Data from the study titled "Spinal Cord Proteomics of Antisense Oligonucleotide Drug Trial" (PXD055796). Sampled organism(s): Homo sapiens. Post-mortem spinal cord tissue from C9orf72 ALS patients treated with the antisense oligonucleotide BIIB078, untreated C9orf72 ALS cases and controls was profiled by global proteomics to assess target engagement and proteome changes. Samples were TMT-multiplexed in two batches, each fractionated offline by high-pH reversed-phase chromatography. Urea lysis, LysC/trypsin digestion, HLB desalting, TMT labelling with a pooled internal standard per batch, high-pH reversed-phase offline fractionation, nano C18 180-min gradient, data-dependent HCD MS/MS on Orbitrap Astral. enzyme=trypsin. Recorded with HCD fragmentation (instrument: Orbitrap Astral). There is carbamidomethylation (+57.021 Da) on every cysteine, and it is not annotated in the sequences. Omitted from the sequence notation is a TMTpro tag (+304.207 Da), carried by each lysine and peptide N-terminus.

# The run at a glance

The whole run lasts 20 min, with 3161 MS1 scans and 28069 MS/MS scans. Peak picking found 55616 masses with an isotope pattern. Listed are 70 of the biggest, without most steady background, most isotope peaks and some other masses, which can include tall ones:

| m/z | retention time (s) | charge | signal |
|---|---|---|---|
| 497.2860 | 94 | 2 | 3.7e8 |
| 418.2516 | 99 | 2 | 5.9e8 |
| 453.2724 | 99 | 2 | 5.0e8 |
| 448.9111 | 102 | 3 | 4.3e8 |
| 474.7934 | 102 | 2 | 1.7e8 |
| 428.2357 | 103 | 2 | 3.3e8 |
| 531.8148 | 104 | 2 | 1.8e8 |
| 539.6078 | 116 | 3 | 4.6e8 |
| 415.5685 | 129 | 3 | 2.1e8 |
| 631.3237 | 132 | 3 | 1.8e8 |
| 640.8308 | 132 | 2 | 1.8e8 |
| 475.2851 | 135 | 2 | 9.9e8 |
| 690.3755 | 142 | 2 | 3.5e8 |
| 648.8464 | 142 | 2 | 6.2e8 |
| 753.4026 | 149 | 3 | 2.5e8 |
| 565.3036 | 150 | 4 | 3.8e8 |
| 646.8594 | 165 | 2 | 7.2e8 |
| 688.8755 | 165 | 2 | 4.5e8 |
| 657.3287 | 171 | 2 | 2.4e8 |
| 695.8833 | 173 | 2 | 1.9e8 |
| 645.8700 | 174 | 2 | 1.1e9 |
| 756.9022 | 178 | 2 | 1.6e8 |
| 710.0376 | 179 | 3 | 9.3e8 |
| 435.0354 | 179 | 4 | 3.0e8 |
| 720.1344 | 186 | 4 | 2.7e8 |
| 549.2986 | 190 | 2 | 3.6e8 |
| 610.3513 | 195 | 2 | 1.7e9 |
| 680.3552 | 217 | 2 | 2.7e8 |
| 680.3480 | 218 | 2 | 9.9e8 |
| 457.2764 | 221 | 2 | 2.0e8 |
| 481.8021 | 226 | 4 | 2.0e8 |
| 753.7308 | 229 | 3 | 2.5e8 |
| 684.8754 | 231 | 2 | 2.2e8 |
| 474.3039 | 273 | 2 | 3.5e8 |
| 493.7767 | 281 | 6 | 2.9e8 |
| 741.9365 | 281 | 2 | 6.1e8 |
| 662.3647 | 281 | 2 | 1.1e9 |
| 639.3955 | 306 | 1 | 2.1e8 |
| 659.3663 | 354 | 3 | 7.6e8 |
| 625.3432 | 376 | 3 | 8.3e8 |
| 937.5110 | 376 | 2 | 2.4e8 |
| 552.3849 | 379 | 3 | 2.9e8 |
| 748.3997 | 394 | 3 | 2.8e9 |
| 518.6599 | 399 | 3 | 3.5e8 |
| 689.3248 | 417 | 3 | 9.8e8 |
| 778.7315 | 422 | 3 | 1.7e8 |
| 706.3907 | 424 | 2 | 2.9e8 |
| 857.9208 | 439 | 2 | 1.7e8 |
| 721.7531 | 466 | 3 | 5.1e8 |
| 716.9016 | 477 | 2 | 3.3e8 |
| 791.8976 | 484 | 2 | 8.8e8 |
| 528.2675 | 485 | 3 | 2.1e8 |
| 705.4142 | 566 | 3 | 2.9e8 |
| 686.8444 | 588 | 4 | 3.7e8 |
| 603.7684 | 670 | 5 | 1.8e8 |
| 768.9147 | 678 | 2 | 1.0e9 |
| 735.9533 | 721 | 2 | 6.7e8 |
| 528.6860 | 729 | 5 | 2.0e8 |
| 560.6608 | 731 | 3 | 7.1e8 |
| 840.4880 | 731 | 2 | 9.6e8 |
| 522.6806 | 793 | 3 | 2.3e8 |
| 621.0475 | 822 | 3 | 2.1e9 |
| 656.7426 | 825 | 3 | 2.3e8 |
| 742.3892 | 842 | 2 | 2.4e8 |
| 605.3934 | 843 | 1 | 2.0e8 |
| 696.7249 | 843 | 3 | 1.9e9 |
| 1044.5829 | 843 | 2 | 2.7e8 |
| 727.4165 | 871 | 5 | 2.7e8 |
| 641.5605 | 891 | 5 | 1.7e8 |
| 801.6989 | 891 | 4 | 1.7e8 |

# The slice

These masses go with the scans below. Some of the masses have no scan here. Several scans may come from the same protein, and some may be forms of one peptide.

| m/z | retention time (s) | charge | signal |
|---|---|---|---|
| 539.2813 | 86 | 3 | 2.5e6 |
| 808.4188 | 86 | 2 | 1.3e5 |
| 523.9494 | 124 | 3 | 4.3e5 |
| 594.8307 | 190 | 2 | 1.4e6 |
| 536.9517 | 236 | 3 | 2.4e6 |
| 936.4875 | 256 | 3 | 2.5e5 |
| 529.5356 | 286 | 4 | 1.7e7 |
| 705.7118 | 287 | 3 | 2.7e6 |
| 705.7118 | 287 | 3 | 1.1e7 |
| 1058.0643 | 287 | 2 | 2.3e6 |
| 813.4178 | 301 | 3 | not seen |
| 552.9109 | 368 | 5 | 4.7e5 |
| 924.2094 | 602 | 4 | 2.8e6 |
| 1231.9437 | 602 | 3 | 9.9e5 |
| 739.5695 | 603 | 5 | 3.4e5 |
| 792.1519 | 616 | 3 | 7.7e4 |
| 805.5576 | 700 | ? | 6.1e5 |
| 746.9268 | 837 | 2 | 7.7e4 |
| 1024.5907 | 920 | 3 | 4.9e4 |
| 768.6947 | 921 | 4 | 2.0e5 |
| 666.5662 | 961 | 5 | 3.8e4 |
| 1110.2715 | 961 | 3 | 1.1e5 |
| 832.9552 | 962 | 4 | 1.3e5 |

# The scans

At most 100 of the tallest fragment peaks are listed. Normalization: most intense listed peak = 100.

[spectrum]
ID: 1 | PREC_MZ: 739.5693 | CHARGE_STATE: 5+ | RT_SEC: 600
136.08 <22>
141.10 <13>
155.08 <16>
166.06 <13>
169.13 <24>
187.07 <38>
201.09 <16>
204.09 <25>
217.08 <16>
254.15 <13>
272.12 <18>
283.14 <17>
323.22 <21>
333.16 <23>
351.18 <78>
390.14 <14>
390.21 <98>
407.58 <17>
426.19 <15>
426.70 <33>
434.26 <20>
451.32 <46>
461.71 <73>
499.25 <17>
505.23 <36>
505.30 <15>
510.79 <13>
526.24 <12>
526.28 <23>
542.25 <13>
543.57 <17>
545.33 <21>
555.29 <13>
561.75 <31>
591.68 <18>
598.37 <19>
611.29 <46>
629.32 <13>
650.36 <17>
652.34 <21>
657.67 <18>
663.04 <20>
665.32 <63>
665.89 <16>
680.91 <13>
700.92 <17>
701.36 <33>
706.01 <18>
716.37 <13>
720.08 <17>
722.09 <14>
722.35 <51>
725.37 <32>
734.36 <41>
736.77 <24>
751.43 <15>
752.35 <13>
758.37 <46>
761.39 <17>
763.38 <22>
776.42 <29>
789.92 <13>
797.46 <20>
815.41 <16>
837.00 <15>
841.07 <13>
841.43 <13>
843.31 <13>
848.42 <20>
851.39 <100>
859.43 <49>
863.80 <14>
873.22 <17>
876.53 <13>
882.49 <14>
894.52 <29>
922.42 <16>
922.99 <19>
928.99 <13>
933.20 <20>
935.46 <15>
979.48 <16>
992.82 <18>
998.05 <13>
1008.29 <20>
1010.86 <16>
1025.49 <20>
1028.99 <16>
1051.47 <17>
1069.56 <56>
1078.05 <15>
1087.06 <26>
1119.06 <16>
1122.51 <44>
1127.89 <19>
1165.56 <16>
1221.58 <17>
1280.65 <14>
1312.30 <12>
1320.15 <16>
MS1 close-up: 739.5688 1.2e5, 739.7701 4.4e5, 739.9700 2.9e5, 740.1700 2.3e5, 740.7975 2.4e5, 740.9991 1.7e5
Candidate: EACGEAEAVATQCPAPLIHSVEPLTGPVDGGTR (99%)
Protein: Plexin-B1 (PLXNB1, O43157)
Explained peaks:
m/z 254.15: internal GPV
m/z 272.12: internal AEA
m/z 351.18: y7(2+)
m/z 390.14: internal TQC
m/z 390.21: y4
m/z 434.26: b1
m/z 505.23: y5
m/z 505.30: b2
m/z 526.28: y11-18(2+)
m/z 665.32: b3
m/z 701.36: y7
m/z 722.35: b4
m/z 758.37: y8
m/z 761.39: y15(2+)
m/z 841.43: y9-18
m/z 851.39: b5
m/z 859.43: y9
m/z 922.42: b6
m/z 922.99: y18(2+)
m/z 998.05: y20-18(2+)
m/z 1051.47: b7
m/z 1069.56: y11
m/z 1078.05: y21-18(2+)
m/z 1087.06: y21(2+)
m/z 1122.51: b8
m/z 1221.58: b9
m/z 1280.65: y13-17

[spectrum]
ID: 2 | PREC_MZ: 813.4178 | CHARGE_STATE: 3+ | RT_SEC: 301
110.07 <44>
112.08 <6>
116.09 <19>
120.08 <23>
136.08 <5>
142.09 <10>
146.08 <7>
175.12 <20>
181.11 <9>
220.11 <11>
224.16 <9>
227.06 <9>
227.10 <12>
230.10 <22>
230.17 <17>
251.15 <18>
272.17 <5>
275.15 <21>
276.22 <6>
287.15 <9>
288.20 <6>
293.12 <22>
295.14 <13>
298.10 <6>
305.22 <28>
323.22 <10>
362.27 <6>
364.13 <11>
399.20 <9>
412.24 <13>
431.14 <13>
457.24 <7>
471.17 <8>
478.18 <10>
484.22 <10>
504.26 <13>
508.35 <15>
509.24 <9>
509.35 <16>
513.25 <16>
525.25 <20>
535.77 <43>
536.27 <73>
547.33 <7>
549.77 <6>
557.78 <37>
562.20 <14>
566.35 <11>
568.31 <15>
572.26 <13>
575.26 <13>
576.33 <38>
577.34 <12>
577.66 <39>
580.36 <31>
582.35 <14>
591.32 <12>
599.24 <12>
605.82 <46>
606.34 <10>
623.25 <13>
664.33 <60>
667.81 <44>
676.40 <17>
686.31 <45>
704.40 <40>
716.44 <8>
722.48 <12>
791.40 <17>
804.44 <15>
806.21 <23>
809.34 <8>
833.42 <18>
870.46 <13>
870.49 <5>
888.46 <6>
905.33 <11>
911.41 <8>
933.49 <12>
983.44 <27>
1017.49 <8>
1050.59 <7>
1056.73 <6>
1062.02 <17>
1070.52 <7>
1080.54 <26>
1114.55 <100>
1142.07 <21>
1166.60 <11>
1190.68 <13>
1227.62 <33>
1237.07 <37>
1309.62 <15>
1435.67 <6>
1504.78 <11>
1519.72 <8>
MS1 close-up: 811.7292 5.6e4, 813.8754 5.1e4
Candidate: VGDQPCHLLPEQQSEQLR (99%)
Protein: Plexin-B1 (PLXNB1, O43157)
Explained peaks:
m/z 110.07: imm(H)
m/z 175.12: y1
m/z 288.20: y2
m/z 549.77: b7(2+)
m/z 557.78: y9(2+)
m/z 576.33: b3
m/z 605.82: y10-17(2+)
m/z 676.40: a4
m/z 704.40: b4
m/z 870.46: y7-18
m/z 888.46: y7
m/z 1017.49: y8
m/z 1114.55: y9
m/z 1227.62: y10

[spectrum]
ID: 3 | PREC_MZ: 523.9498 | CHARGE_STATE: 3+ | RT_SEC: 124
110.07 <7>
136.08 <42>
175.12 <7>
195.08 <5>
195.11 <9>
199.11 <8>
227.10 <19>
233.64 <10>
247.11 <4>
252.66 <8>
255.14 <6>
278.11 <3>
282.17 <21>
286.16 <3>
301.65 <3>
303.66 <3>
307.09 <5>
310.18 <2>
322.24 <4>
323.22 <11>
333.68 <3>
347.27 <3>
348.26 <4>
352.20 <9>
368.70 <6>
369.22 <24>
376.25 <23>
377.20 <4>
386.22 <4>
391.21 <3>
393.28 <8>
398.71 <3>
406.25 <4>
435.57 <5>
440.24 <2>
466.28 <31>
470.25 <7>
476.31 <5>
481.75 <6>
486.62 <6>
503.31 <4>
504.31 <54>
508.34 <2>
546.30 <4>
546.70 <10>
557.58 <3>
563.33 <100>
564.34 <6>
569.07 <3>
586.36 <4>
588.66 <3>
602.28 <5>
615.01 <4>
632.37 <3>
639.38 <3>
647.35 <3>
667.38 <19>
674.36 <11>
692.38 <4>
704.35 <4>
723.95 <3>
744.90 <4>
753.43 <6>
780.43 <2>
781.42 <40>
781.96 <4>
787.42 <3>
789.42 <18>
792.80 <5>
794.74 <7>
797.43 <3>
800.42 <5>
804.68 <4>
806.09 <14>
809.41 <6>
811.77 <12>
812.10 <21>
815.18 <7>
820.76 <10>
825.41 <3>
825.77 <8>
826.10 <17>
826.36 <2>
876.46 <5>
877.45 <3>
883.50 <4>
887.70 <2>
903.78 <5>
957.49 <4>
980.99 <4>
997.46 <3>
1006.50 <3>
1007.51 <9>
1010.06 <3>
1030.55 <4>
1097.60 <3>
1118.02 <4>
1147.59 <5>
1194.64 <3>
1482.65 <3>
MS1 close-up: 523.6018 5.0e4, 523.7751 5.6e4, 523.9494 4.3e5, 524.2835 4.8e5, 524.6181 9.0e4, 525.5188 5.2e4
Candidate: AQYNPEPPPPR (99%)
Protein: Calpain small subunit 1 (CAPNS1, P04632)
Explained peaks:
m/z 136.08: imm(Y)
m/z 175.12: y1
m/z 195.11: internal PP
m/z 199.11: internal PE-28
m/z 227.10: internal PE
m/z 233.64: y4(2+)
m/z 255.14: y2-17
m/z 278.11: internal YN
m/z 282.17: y5(2+)
m/z 348.26: a1
m/z 352.20: y3-17
m/z 369.22: y3
m/z 376.25: b1
m/z 466.28: y4
m/z 476.31: a2
m/z 504.31: b2
m/z 546.30: y5-17
m/z 563.33: y5
m/z 639.38: a3
m/z 667.38: b3
m/z 674.36: y6-18
m/z 692.38: y6
m/z 781.42: b4
m/z 789.42: y7
m/z 1007.51: b6

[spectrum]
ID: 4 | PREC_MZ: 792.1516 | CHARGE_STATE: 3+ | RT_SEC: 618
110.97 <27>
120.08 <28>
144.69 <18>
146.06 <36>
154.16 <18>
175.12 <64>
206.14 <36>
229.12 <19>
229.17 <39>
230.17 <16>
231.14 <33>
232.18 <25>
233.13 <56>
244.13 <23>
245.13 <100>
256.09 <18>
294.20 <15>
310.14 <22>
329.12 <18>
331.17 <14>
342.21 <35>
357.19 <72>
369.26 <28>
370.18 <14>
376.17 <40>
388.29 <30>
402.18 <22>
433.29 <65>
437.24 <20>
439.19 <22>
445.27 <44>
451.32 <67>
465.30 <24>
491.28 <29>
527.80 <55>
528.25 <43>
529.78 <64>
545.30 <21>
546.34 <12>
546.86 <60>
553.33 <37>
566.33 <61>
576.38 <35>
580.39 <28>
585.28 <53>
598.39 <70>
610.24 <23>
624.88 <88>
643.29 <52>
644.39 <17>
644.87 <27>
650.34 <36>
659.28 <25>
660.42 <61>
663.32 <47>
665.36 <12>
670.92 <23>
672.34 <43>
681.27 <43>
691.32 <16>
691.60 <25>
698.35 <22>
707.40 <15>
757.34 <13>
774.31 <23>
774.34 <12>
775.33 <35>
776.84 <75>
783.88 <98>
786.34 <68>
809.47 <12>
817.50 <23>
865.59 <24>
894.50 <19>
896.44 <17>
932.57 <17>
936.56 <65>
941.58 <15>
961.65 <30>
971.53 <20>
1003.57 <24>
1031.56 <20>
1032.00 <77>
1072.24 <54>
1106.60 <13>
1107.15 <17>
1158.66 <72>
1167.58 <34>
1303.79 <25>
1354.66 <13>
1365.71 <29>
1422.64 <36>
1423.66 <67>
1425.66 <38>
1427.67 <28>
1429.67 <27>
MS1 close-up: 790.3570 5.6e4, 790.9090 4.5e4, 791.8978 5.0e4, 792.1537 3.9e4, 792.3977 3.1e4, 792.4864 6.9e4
Candidate: KQININNPFVFK (65%)
Protein: Cleavage and polyadenylation specificity factor subunit 3 (CPSF3, Q9UKF6), if the peptide is right
Explained peaks:
m/z 120.08: imm(F)
m/z 369.26: b1(2+)
m/z 433.29: b2(2+)
m/z 451.32: y1
m/z 546.86: b4(2+)
m/z 598.39: y2
m/z 660.42: b6(2+)
m/z 865.59: b2
m/z 941.58: y5
m/z 961.65: b3-17

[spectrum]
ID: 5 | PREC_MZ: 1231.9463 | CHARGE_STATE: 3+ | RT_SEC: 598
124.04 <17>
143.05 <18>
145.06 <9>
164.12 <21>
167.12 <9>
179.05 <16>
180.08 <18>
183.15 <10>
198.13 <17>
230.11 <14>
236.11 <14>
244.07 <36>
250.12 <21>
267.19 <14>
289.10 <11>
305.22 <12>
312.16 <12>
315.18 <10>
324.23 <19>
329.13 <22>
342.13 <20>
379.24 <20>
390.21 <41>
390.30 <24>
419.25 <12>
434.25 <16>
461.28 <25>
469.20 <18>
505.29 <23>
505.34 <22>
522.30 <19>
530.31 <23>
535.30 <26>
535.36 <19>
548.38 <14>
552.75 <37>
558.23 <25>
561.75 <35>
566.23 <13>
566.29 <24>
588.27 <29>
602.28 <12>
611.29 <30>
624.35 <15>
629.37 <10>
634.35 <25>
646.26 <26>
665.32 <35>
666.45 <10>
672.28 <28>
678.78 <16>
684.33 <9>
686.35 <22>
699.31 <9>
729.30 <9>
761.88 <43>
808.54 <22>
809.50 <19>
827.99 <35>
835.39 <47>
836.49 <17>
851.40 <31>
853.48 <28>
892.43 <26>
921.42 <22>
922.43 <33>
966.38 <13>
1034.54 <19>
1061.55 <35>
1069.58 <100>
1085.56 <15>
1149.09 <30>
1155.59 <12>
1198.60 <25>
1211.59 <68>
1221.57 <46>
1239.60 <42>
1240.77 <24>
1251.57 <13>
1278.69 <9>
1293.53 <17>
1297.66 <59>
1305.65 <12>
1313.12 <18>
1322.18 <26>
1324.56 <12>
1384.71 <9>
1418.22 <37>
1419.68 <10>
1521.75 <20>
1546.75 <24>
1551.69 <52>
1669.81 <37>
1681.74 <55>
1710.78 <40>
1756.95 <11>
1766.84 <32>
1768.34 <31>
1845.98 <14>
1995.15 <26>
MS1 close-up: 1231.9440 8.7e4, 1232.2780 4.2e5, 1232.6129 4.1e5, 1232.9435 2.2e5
The same neutral mass as scan 1, in a different charge state and at about the same time. Recurring here: that scan's b1, b2, b3, b5, b6, b9, y4 and y11.
Candidate: EACGEAEAVATQCPAPLIHSVEPLTGPVDGGTR (90%)
Protein: Plexin-B1 (PLXNB1, O43157)
Explained peaks:
m/z 289.10: internal ACG
m/z 305.22: intact tag
m/z 315.18: y3-18
m/z 324.23: internal PLI
m/z 329.13: internal CPA
m/z 390.21: y4
m/z 434.25: b1
m/z 461.28: internal PLIH
m/z 505.29: b2
m/z 665.32: b3
m/z 684.33: y7-17
m/z 851.40: b5
m/z 922.43: b6
m/z 1069.58: y11
m/z 1198.60: y12
m/z 1221.57: b9
m/z 1239.60: b21-18(2+)
m/z 1297.66: y13
m/z 1313.12: b22(2+)
m/z 1322.18: y26(2+)
m/z 1384.71: y14
m/z 1418.22: b24(2+)
m/z 1521.75: y15
m/z 1681.74: b13

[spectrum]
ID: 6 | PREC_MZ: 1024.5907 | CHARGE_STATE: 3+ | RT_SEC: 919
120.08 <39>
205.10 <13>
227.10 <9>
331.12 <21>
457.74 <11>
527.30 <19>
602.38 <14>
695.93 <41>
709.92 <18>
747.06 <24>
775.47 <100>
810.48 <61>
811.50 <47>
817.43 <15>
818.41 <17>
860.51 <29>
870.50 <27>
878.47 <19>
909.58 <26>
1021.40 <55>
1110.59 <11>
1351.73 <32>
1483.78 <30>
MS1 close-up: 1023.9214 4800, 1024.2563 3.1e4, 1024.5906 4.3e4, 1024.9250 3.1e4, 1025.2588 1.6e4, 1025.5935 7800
Candidate: KTDPWSLLAVLGAPVPSDLQAQR isolated at M+1 (60%)
Protein: Superkiller complex protein 2 (SKIC2, Q15477), if the peptide is right
Explained peaks:
m/z 457.74: y8(2+)
m/z 709.92: b7-18(2+)
m/z 775.47: b8(2+)
m/z 817.43: y7
m/z 860.51: b10(2+)
m/z 1110.59: y10
m/z 1351.73: y13

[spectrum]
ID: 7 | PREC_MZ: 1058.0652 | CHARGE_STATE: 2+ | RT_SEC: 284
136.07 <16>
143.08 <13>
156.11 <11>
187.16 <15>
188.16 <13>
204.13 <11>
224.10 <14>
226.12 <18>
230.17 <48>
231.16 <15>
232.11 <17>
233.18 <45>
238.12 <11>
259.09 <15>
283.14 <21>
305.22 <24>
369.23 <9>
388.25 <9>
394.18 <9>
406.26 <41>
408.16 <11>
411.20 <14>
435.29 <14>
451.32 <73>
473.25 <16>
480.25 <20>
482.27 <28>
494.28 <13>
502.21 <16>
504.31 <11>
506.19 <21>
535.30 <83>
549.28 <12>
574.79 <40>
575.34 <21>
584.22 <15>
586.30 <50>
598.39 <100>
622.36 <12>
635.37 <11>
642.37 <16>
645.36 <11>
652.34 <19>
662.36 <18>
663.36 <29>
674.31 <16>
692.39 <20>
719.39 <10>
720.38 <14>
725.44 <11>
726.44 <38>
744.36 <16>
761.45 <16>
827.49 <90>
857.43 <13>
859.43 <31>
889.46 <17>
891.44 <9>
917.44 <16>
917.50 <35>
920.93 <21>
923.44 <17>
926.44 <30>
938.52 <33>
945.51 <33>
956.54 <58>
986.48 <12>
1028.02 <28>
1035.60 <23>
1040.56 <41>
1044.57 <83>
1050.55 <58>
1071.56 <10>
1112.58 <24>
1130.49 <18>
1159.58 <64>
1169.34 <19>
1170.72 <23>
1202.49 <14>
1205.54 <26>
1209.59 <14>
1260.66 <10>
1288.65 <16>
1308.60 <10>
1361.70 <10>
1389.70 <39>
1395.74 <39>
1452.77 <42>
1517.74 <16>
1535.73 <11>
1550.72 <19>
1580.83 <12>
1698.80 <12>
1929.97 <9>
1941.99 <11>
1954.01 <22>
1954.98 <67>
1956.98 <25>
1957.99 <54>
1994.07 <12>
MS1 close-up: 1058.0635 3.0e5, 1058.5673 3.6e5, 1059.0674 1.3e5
Candidate: TEQGPQVDETQFK (99%)
Protein: Aldehyde dehydrogenase, mitochondrial (ALDH2, P05091)
Explained peaks:
m/z 283.14: internal QGP
m/z 406.26: b1
m/z 411.20: internal QGPQ
m/z 451.32: y1
m/z 535.30: b2
m/z 598.39: y2
m/z 635.37: a3
m/z 645.36: b3-18
m/z 663.36: b3
m/z 692.39: a4
m/z 720.38: b4
m/z 726.44: y3
m/z 827.49: y4
m/z 917.50: a6
m/z 938.52: y5-18
m/z 945.51: b6
m/z 956.54: y5
m/z 1044.57: b7
m/z 1071.56: y6
m/z 1159.58: b8
m/z 1288.65: b9
m/z 1389.70: b10
m/z 1395.74: y9
m/z 1452.77: y10
m/z 1517.74: b11
m/z 1580.83: y11

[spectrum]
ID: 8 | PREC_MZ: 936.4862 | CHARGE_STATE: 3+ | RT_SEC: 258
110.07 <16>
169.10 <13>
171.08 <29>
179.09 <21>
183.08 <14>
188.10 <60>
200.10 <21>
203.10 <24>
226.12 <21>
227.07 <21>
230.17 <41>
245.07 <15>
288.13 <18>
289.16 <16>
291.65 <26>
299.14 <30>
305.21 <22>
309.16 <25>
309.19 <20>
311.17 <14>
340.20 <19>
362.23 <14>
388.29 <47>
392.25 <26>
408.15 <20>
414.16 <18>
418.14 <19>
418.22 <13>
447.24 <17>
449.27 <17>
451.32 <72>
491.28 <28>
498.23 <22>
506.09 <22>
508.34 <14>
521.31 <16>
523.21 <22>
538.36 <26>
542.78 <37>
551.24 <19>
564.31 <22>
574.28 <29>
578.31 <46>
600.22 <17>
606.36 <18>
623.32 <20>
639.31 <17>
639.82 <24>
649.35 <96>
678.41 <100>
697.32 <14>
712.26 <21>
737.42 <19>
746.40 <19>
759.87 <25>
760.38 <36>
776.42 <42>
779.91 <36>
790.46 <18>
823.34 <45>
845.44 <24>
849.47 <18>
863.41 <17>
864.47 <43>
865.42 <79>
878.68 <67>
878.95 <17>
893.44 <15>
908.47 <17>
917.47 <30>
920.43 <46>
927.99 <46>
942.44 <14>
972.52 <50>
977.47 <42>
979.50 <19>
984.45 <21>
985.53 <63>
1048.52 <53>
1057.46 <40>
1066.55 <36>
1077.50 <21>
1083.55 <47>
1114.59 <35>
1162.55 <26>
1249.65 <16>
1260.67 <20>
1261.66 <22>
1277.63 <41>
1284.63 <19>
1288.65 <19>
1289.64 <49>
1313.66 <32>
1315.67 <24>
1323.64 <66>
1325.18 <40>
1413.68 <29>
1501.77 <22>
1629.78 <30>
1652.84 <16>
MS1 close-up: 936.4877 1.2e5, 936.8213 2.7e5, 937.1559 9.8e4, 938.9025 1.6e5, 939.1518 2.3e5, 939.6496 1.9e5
Candidate: SGEATDGARPQALPEPMQESK (90%)
Protein: Chromogranin-A (CHGA, P10645)
Explained peaks:
m/z 305.21: intact tag
m/z 392.25: b1
m/z 449.27: b2
m/z 451.32: y1
m/z 578.31: b3
m/z 649.35: b4
m/z 779.91: b13(2+)
m/z 865.42: b6
m/z 908.47: y5-18
m/z 1249.65: y8

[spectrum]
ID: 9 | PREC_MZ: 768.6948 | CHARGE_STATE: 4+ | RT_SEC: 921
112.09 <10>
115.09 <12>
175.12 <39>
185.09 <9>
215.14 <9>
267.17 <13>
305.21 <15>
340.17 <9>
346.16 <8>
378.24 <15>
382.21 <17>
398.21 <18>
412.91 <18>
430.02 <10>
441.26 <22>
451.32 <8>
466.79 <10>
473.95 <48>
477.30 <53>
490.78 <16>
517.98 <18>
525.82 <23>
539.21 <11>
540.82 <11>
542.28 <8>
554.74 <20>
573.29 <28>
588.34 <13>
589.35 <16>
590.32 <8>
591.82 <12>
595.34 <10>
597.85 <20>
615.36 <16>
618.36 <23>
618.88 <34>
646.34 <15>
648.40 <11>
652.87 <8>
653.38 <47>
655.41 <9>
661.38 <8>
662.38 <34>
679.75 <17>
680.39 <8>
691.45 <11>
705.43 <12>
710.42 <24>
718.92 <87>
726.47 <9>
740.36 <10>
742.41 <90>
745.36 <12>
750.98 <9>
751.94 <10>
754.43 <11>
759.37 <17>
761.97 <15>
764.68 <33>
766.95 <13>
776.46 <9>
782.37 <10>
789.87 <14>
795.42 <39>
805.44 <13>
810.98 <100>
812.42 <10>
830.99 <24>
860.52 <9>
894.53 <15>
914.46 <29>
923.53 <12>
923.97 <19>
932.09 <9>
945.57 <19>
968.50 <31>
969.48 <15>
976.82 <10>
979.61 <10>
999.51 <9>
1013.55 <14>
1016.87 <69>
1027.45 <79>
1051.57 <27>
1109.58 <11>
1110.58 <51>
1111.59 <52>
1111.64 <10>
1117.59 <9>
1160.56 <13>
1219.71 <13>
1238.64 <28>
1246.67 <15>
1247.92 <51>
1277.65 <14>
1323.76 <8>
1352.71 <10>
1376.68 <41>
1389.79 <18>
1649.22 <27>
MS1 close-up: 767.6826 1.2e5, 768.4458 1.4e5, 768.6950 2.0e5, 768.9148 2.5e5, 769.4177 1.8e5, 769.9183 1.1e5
Candidate: KTDPWSLLAVLGAPVPSDLQAQR isolated at M+1 (99%)
Protein: Superkiller complex protein 2 (SKIC2, Q15477)
Explained peaks:
m/z 112.09: imm(R-17)
m/z 175.12: y1
m/z 305.21: intact tag
m/z 477.30: b3(2+)
m/z 525.82: b4(2+)
m/z 615.36: y5
m/z 653.38: b6-18(2+)
m/z 662.38: b6(2+)
m/z 710.42: b7-17(2+)
m/z 718.92: b7(2+)
m/z 766.95: b8-17(2+)
m/z 810.98: b9(2+)
m/z 860.52: b10(2+)
m/z 914.46: y8
m/z 945.57: b12(2+)
m/z 1013.55: y9
m/z 1110.58: y10
m/z 1111.59: y10+i
m/z 1219.71: b5-17
m/z 1238.64: y12
m/z 1323.76: b6

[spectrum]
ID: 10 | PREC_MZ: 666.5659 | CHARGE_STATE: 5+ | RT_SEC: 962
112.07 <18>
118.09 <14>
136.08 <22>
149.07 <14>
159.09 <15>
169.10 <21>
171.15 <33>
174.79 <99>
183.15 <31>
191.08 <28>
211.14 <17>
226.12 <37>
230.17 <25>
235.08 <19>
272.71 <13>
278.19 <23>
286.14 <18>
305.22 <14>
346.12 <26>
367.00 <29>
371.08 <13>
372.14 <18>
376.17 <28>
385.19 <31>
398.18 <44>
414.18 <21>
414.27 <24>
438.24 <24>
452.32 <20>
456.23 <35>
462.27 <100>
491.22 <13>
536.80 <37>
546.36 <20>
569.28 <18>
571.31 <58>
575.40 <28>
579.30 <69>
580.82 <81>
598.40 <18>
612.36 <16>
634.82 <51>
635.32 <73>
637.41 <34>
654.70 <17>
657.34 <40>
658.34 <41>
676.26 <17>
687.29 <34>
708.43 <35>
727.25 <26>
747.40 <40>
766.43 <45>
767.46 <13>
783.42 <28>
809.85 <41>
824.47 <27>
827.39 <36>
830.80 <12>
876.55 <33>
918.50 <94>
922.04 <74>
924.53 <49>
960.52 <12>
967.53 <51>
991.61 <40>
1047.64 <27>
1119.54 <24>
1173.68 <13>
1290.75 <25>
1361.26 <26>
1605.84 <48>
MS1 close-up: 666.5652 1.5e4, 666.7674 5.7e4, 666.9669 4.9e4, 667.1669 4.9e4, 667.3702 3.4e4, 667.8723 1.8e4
Candidate: HEPVGVCGQIIPWNFPLLMQAWK (90%)
Protein: Aldehyde dehydrogenase, mitochondrial (ALDH2, P05091)
Explained peaks:
m/z 159.09: imm(W)
m/z 414.27: a1
m/z 462.27: b6(2+)
m/z 571.31: b2
m/z 634.82: b9(2+)
m/z 635.32: b9(2+)+i
m/z 708.43: y3
m/z 967.53: y5
m/z 1290.75: y8

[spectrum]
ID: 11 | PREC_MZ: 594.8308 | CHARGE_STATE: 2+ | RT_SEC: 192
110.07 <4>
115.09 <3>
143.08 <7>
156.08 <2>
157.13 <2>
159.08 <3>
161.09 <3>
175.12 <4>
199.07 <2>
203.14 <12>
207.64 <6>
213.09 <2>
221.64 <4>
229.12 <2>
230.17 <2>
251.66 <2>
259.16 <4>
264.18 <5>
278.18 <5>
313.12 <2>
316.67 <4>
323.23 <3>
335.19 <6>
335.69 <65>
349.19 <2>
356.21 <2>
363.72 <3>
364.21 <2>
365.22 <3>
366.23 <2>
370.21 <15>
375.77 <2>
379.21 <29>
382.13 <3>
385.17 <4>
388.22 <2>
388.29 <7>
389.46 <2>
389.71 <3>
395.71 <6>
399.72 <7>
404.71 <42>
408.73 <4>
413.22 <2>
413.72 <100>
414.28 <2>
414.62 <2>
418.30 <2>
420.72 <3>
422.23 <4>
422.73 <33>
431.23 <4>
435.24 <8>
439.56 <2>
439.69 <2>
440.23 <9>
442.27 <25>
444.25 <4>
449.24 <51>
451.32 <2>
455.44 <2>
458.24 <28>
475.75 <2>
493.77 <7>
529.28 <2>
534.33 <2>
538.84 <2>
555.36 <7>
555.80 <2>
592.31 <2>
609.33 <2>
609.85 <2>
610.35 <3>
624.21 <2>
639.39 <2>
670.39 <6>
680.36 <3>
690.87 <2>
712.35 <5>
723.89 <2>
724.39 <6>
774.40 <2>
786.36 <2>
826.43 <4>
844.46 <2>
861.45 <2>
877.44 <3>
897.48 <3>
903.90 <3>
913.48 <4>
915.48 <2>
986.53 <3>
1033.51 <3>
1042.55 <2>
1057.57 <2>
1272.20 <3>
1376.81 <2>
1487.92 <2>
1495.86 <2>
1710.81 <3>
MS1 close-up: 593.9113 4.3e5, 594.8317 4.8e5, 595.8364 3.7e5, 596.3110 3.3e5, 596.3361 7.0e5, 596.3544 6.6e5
Candidate: HLDSSAAAI (99%)
Protein: V-type proton ATPase subunit C 1 (ATP6V1C1, P21283)
Explained peaks:
m/z 110.07: imm(H)
m/z 115.09: internal AA-28
m/z 143.08: internal AA
m/z 203.14: y2
m/z 229.12: internal LD
m/z 370.21: b4-18(2+)
m/z 379.21: b4(2+)
m/z 413.72: b5-18(2+)
m/z 414.28: a1
m/z 422.73: b5(2+)
m/z 442.27: b1
m/z 449.24: b6-18(2+)
m/z 458.24: b6(2+)
m/z 493.77: b7(2+)
m/z 529.28: b8(2+)
m/z 555.36: b2
m/z 670.39: b3
m/z 826.43: b5-18
m/z 844.46: b5
m/z 897.48: b6-18
m/z 915.48: b6
m/z 986.53: b7
m/z 1057.57: b8

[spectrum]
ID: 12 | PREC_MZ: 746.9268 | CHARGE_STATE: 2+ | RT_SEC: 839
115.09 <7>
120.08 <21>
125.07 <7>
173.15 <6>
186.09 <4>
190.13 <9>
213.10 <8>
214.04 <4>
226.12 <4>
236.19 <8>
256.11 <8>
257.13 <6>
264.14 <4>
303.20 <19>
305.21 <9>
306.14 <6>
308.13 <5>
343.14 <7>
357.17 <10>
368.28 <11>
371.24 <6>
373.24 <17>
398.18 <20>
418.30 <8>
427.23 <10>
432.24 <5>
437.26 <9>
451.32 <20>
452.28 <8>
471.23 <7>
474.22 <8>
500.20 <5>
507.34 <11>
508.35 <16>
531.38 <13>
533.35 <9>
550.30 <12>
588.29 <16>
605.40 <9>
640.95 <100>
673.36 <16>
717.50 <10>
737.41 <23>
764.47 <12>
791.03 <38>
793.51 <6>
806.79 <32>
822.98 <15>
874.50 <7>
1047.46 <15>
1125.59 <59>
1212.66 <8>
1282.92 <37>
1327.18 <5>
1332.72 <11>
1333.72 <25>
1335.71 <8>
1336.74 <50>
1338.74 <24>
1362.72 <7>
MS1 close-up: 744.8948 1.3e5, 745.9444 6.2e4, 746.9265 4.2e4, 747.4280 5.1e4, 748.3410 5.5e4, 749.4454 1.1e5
Candidate: none found

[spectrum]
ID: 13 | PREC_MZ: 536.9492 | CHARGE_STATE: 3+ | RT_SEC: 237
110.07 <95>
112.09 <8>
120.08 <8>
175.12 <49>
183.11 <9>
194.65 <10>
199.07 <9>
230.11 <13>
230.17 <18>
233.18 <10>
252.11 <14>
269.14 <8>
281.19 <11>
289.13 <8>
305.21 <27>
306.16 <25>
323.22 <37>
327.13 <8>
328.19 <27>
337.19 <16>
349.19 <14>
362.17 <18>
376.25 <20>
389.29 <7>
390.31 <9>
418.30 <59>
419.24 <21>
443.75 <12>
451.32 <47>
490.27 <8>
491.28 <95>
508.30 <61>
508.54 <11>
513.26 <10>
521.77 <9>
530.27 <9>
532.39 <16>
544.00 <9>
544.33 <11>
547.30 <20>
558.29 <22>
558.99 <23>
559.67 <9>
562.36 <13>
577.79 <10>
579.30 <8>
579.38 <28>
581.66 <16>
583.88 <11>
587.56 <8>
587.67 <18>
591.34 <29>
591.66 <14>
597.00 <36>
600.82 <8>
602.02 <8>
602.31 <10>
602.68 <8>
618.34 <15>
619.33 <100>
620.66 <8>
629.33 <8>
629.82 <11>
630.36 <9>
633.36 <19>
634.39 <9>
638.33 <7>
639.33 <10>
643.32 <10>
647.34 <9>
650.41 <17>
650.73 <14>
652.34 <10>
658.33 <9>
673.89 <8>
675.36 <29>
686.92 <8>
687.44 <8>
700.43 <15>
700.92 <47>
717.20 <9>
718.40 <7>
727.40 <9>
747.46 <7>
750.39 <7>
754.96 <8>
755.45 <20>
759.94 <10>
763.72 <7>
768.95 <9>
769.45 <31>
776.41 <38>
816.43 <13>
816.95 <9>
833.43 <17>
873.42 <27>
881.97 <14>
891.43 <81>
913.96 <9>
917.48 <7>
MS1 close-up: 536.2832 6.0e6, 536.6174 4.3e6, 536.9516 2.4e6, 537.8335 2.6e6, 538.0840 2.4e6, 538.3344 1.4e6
Candidate: ADQVDTQQLMR (99%)
Protein: EH domain-containing protein 4 (EHD4, Q9H223)
Explained peaks:
m/z 112.09: imm(R-17)
m/z 175.12: y1
m/z 289.13: y2-17
m/z 305.21: intact tag
m/z 306.16: y2
m/z 376.25: b1
m/z 419.24: y3
m/z 491.28: b2
m/z 530.27: y4-17
m/z 547.30: y4
m/z 591.34: a3
m/z 602.31: b3-17
m/z 619.33: b3
m/z 658.33: y5-17
m/z 675.36: y5
m/z 718.40: b4
m/z 776.41: y6
m/z 833.43: b5
m/z 873.42: y7-18
m/z 891.43: y7

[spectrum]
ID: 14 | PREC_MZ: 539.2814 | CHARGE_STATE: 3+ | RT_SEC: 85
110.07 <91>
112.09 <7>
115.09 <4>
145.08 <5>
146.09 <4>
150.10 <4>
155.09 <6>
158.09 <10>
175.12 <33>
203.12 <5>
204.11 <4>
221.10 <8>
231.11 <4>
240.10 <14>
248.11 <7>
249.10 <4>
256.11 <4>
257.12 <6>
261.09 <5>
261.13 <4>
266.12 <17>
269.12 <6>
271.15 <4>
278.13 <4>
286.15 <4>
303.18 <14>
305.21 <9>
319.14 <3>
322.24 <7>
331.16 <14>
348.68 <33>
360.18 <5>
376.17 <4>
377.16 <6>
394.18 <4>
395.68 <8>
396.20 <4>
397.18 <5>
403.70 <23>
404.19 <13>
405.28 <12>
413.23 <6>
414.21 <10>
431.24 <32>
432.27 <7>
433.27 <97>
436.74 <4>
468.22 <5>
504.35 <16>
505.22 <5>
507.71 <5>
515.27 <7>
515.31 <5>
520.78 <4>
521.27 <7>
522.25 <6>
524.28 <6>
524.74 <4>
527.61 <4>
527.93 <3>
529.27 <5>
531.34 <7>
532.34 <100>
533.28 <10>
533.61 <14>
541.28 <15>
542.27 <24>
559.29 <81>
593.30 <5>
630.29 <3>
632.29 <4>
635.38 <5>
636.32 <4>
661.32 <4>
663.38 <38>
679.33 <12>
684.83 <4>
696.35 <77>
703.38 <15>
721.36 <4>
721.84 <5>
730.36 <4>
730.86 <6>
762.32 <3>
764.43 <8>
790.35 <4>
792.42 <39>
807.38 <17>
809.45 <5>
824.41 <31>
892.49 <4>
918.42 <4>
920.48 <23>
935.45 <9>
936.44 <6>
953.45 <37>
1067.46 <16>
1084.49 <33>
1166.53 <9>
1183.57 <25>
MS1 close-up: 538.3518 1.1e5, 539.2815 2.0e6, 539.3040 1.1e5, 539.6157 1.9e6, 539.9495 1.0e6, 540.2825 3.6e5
Candidate: QVMEQHQQQR (99%)
Protein: Ena/VASP-like protein (EVL, Q9UI08)
Explained peaks:
m/z 110.07: imm(H)
m/z 112.09: imm(R-17)
m/z 158.09: y1-17
m/z 175.12: y1
m/z 203.12: internal VM-28
m/z 231.11: internal VM
m/z 257.12: internal QQ
m/z 261.09: internal ME
m/z 266.12: internal QH
m/z 286.15: y2-17
m/z 303.18: y2
m/z 305.21: intact tag
m/z 348.68: y5(2+)
m/z 394.18: internal QHQ
m/z 404.19: y6-17(2+)
m/z 405.28: a1
m/z 413.23: y3-18
m/z 414.21: y3-17
m/z 431.24: y3
m/z 433.27: b1
m/z 468.22: y7-18(2+)
m/z 504.35: a2
m/z 515.31: b2-17
m/z 529.27: b6(2+)
m/z 532.34: b2
m/z 533.28: parent-18(3+)
m/z 533.61: parent-17(3+)
m/z 541.28: y4-18
m/z 542.27: y4-17
m/z 559.29: y4
m/z 593.30: b7(2+)
m/z 635.38: a3
m/z 663.38: b3
m/z 679.33: y5-17
m/z 696.35: y5
m/z 721.36: b9(2+)
m/z 764.43: a4
m/z 792.42: b4
m/z 807.38: y6-17
m/z 824.41: y6
m/z 892.49: a5
m/z 920.48: b5
m/z 935.45: y7-18
m/z 953.45: y7
m/z 1067.46: y8-17
m/z 1084.49: y8
m/z 1166.53: y9-17
m/z 1183.57: y9

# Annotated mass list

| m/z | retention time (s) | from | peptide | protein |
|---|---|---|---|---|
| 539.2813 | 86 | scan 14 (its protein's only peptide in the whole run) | QVMEQHQQQR | EVL (rests on one peptide) |
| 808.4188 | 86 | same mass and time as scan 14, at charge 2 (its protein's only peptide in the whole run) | QVMEQHQQQR | EVL (rests on one peptide) |
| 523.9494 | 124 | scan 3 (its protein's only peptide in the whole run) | AQYNPEPPPPR | CAPNS1 (rests on one peptide) |
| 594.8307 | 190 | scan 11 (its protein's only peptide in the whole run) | HLDSSAAAI | ATP6V1C1 (rests on one peptide) |
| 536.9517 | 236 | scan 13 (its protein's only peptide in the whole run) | ADQVDTQQLMR | EHD4 (rests on one peptide) |
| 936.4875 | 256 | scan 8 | SGEATDGARPQALPEPMQESK | CHGA |
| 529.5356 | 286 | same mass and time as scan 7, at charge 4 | TEQGPQVDETQFK | ALDH2 |
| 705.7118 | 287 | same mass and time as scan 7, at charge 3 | TEQGPQVDETQFK | ALDH2 |
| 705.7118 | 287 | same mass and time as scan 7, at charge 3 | TEQGPQVDETQFK | ALDH2 |
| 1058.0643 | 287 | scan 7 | TEQGPQVDETQFK | ALDH2 |
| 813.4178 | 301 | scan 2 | VGDQPCHLLPEQQSEQLR | PLXNB1 |
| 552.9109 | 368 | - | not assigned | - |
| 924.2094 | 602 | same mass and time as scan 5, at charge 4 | EACGEAEAVATQCPAPLIHSVEPLTGPVDGGTR | PLXNB1 |
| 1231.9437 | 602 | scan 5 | EACGEAEAVATQCPAPLIHSVEPLTGPVDGGTR | PLXNB1 |
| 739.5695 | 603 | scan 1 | EACGEAEAVATQCPAPLIHSVEPLTGPVDGGTR | PLXNB1 |
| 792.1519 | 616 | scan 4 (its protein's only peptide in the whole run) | KQININNPFVFK (uncertain) | CPSF3, if the peptide is right (rests on one peptide) |
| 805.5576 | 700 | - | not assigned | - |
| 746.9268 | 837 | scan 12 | not assigned | - |
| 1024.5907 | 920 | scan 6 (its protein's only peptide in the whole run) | KTDPWSLLAVLGAPVPSDLQAQR isolated at M+1 (uncertain) | SKIC2, if the peptide is right (rests on one peptide) |
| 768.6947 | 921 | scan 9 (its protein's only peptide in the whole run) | KTDPWSLLAVLGAPVPSDLQAQR isolated at M+1 | SKIC2 (rests on one peptide) |
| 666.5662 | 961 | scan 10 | HEPVGVCGQIIPWNFPLLMQAWK | ALDH2 |
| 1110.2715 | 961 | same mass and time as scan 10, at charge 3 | HEPVGVCGQIIPWNFPLLMQAWK | ALDH2 |
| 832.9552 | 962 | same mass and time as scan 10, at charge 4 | HEPVGVCGQIIPWNFPLLMQAWK | ALDH2 |

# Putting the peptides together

- Scans 1, 2 and 5: 2 peptides of Plexin-B1 (PLXNB1, O43157). These scans cover residues 1055-1087 and 1199-1216 of its 2135 residues.
- Scans 7 and 10: 2 peptides of Aldehyde dehydrogenase, mitochondrial (ALDH2, P05091). These scans cover residues 173-195 and 356-368 of its 517 residues.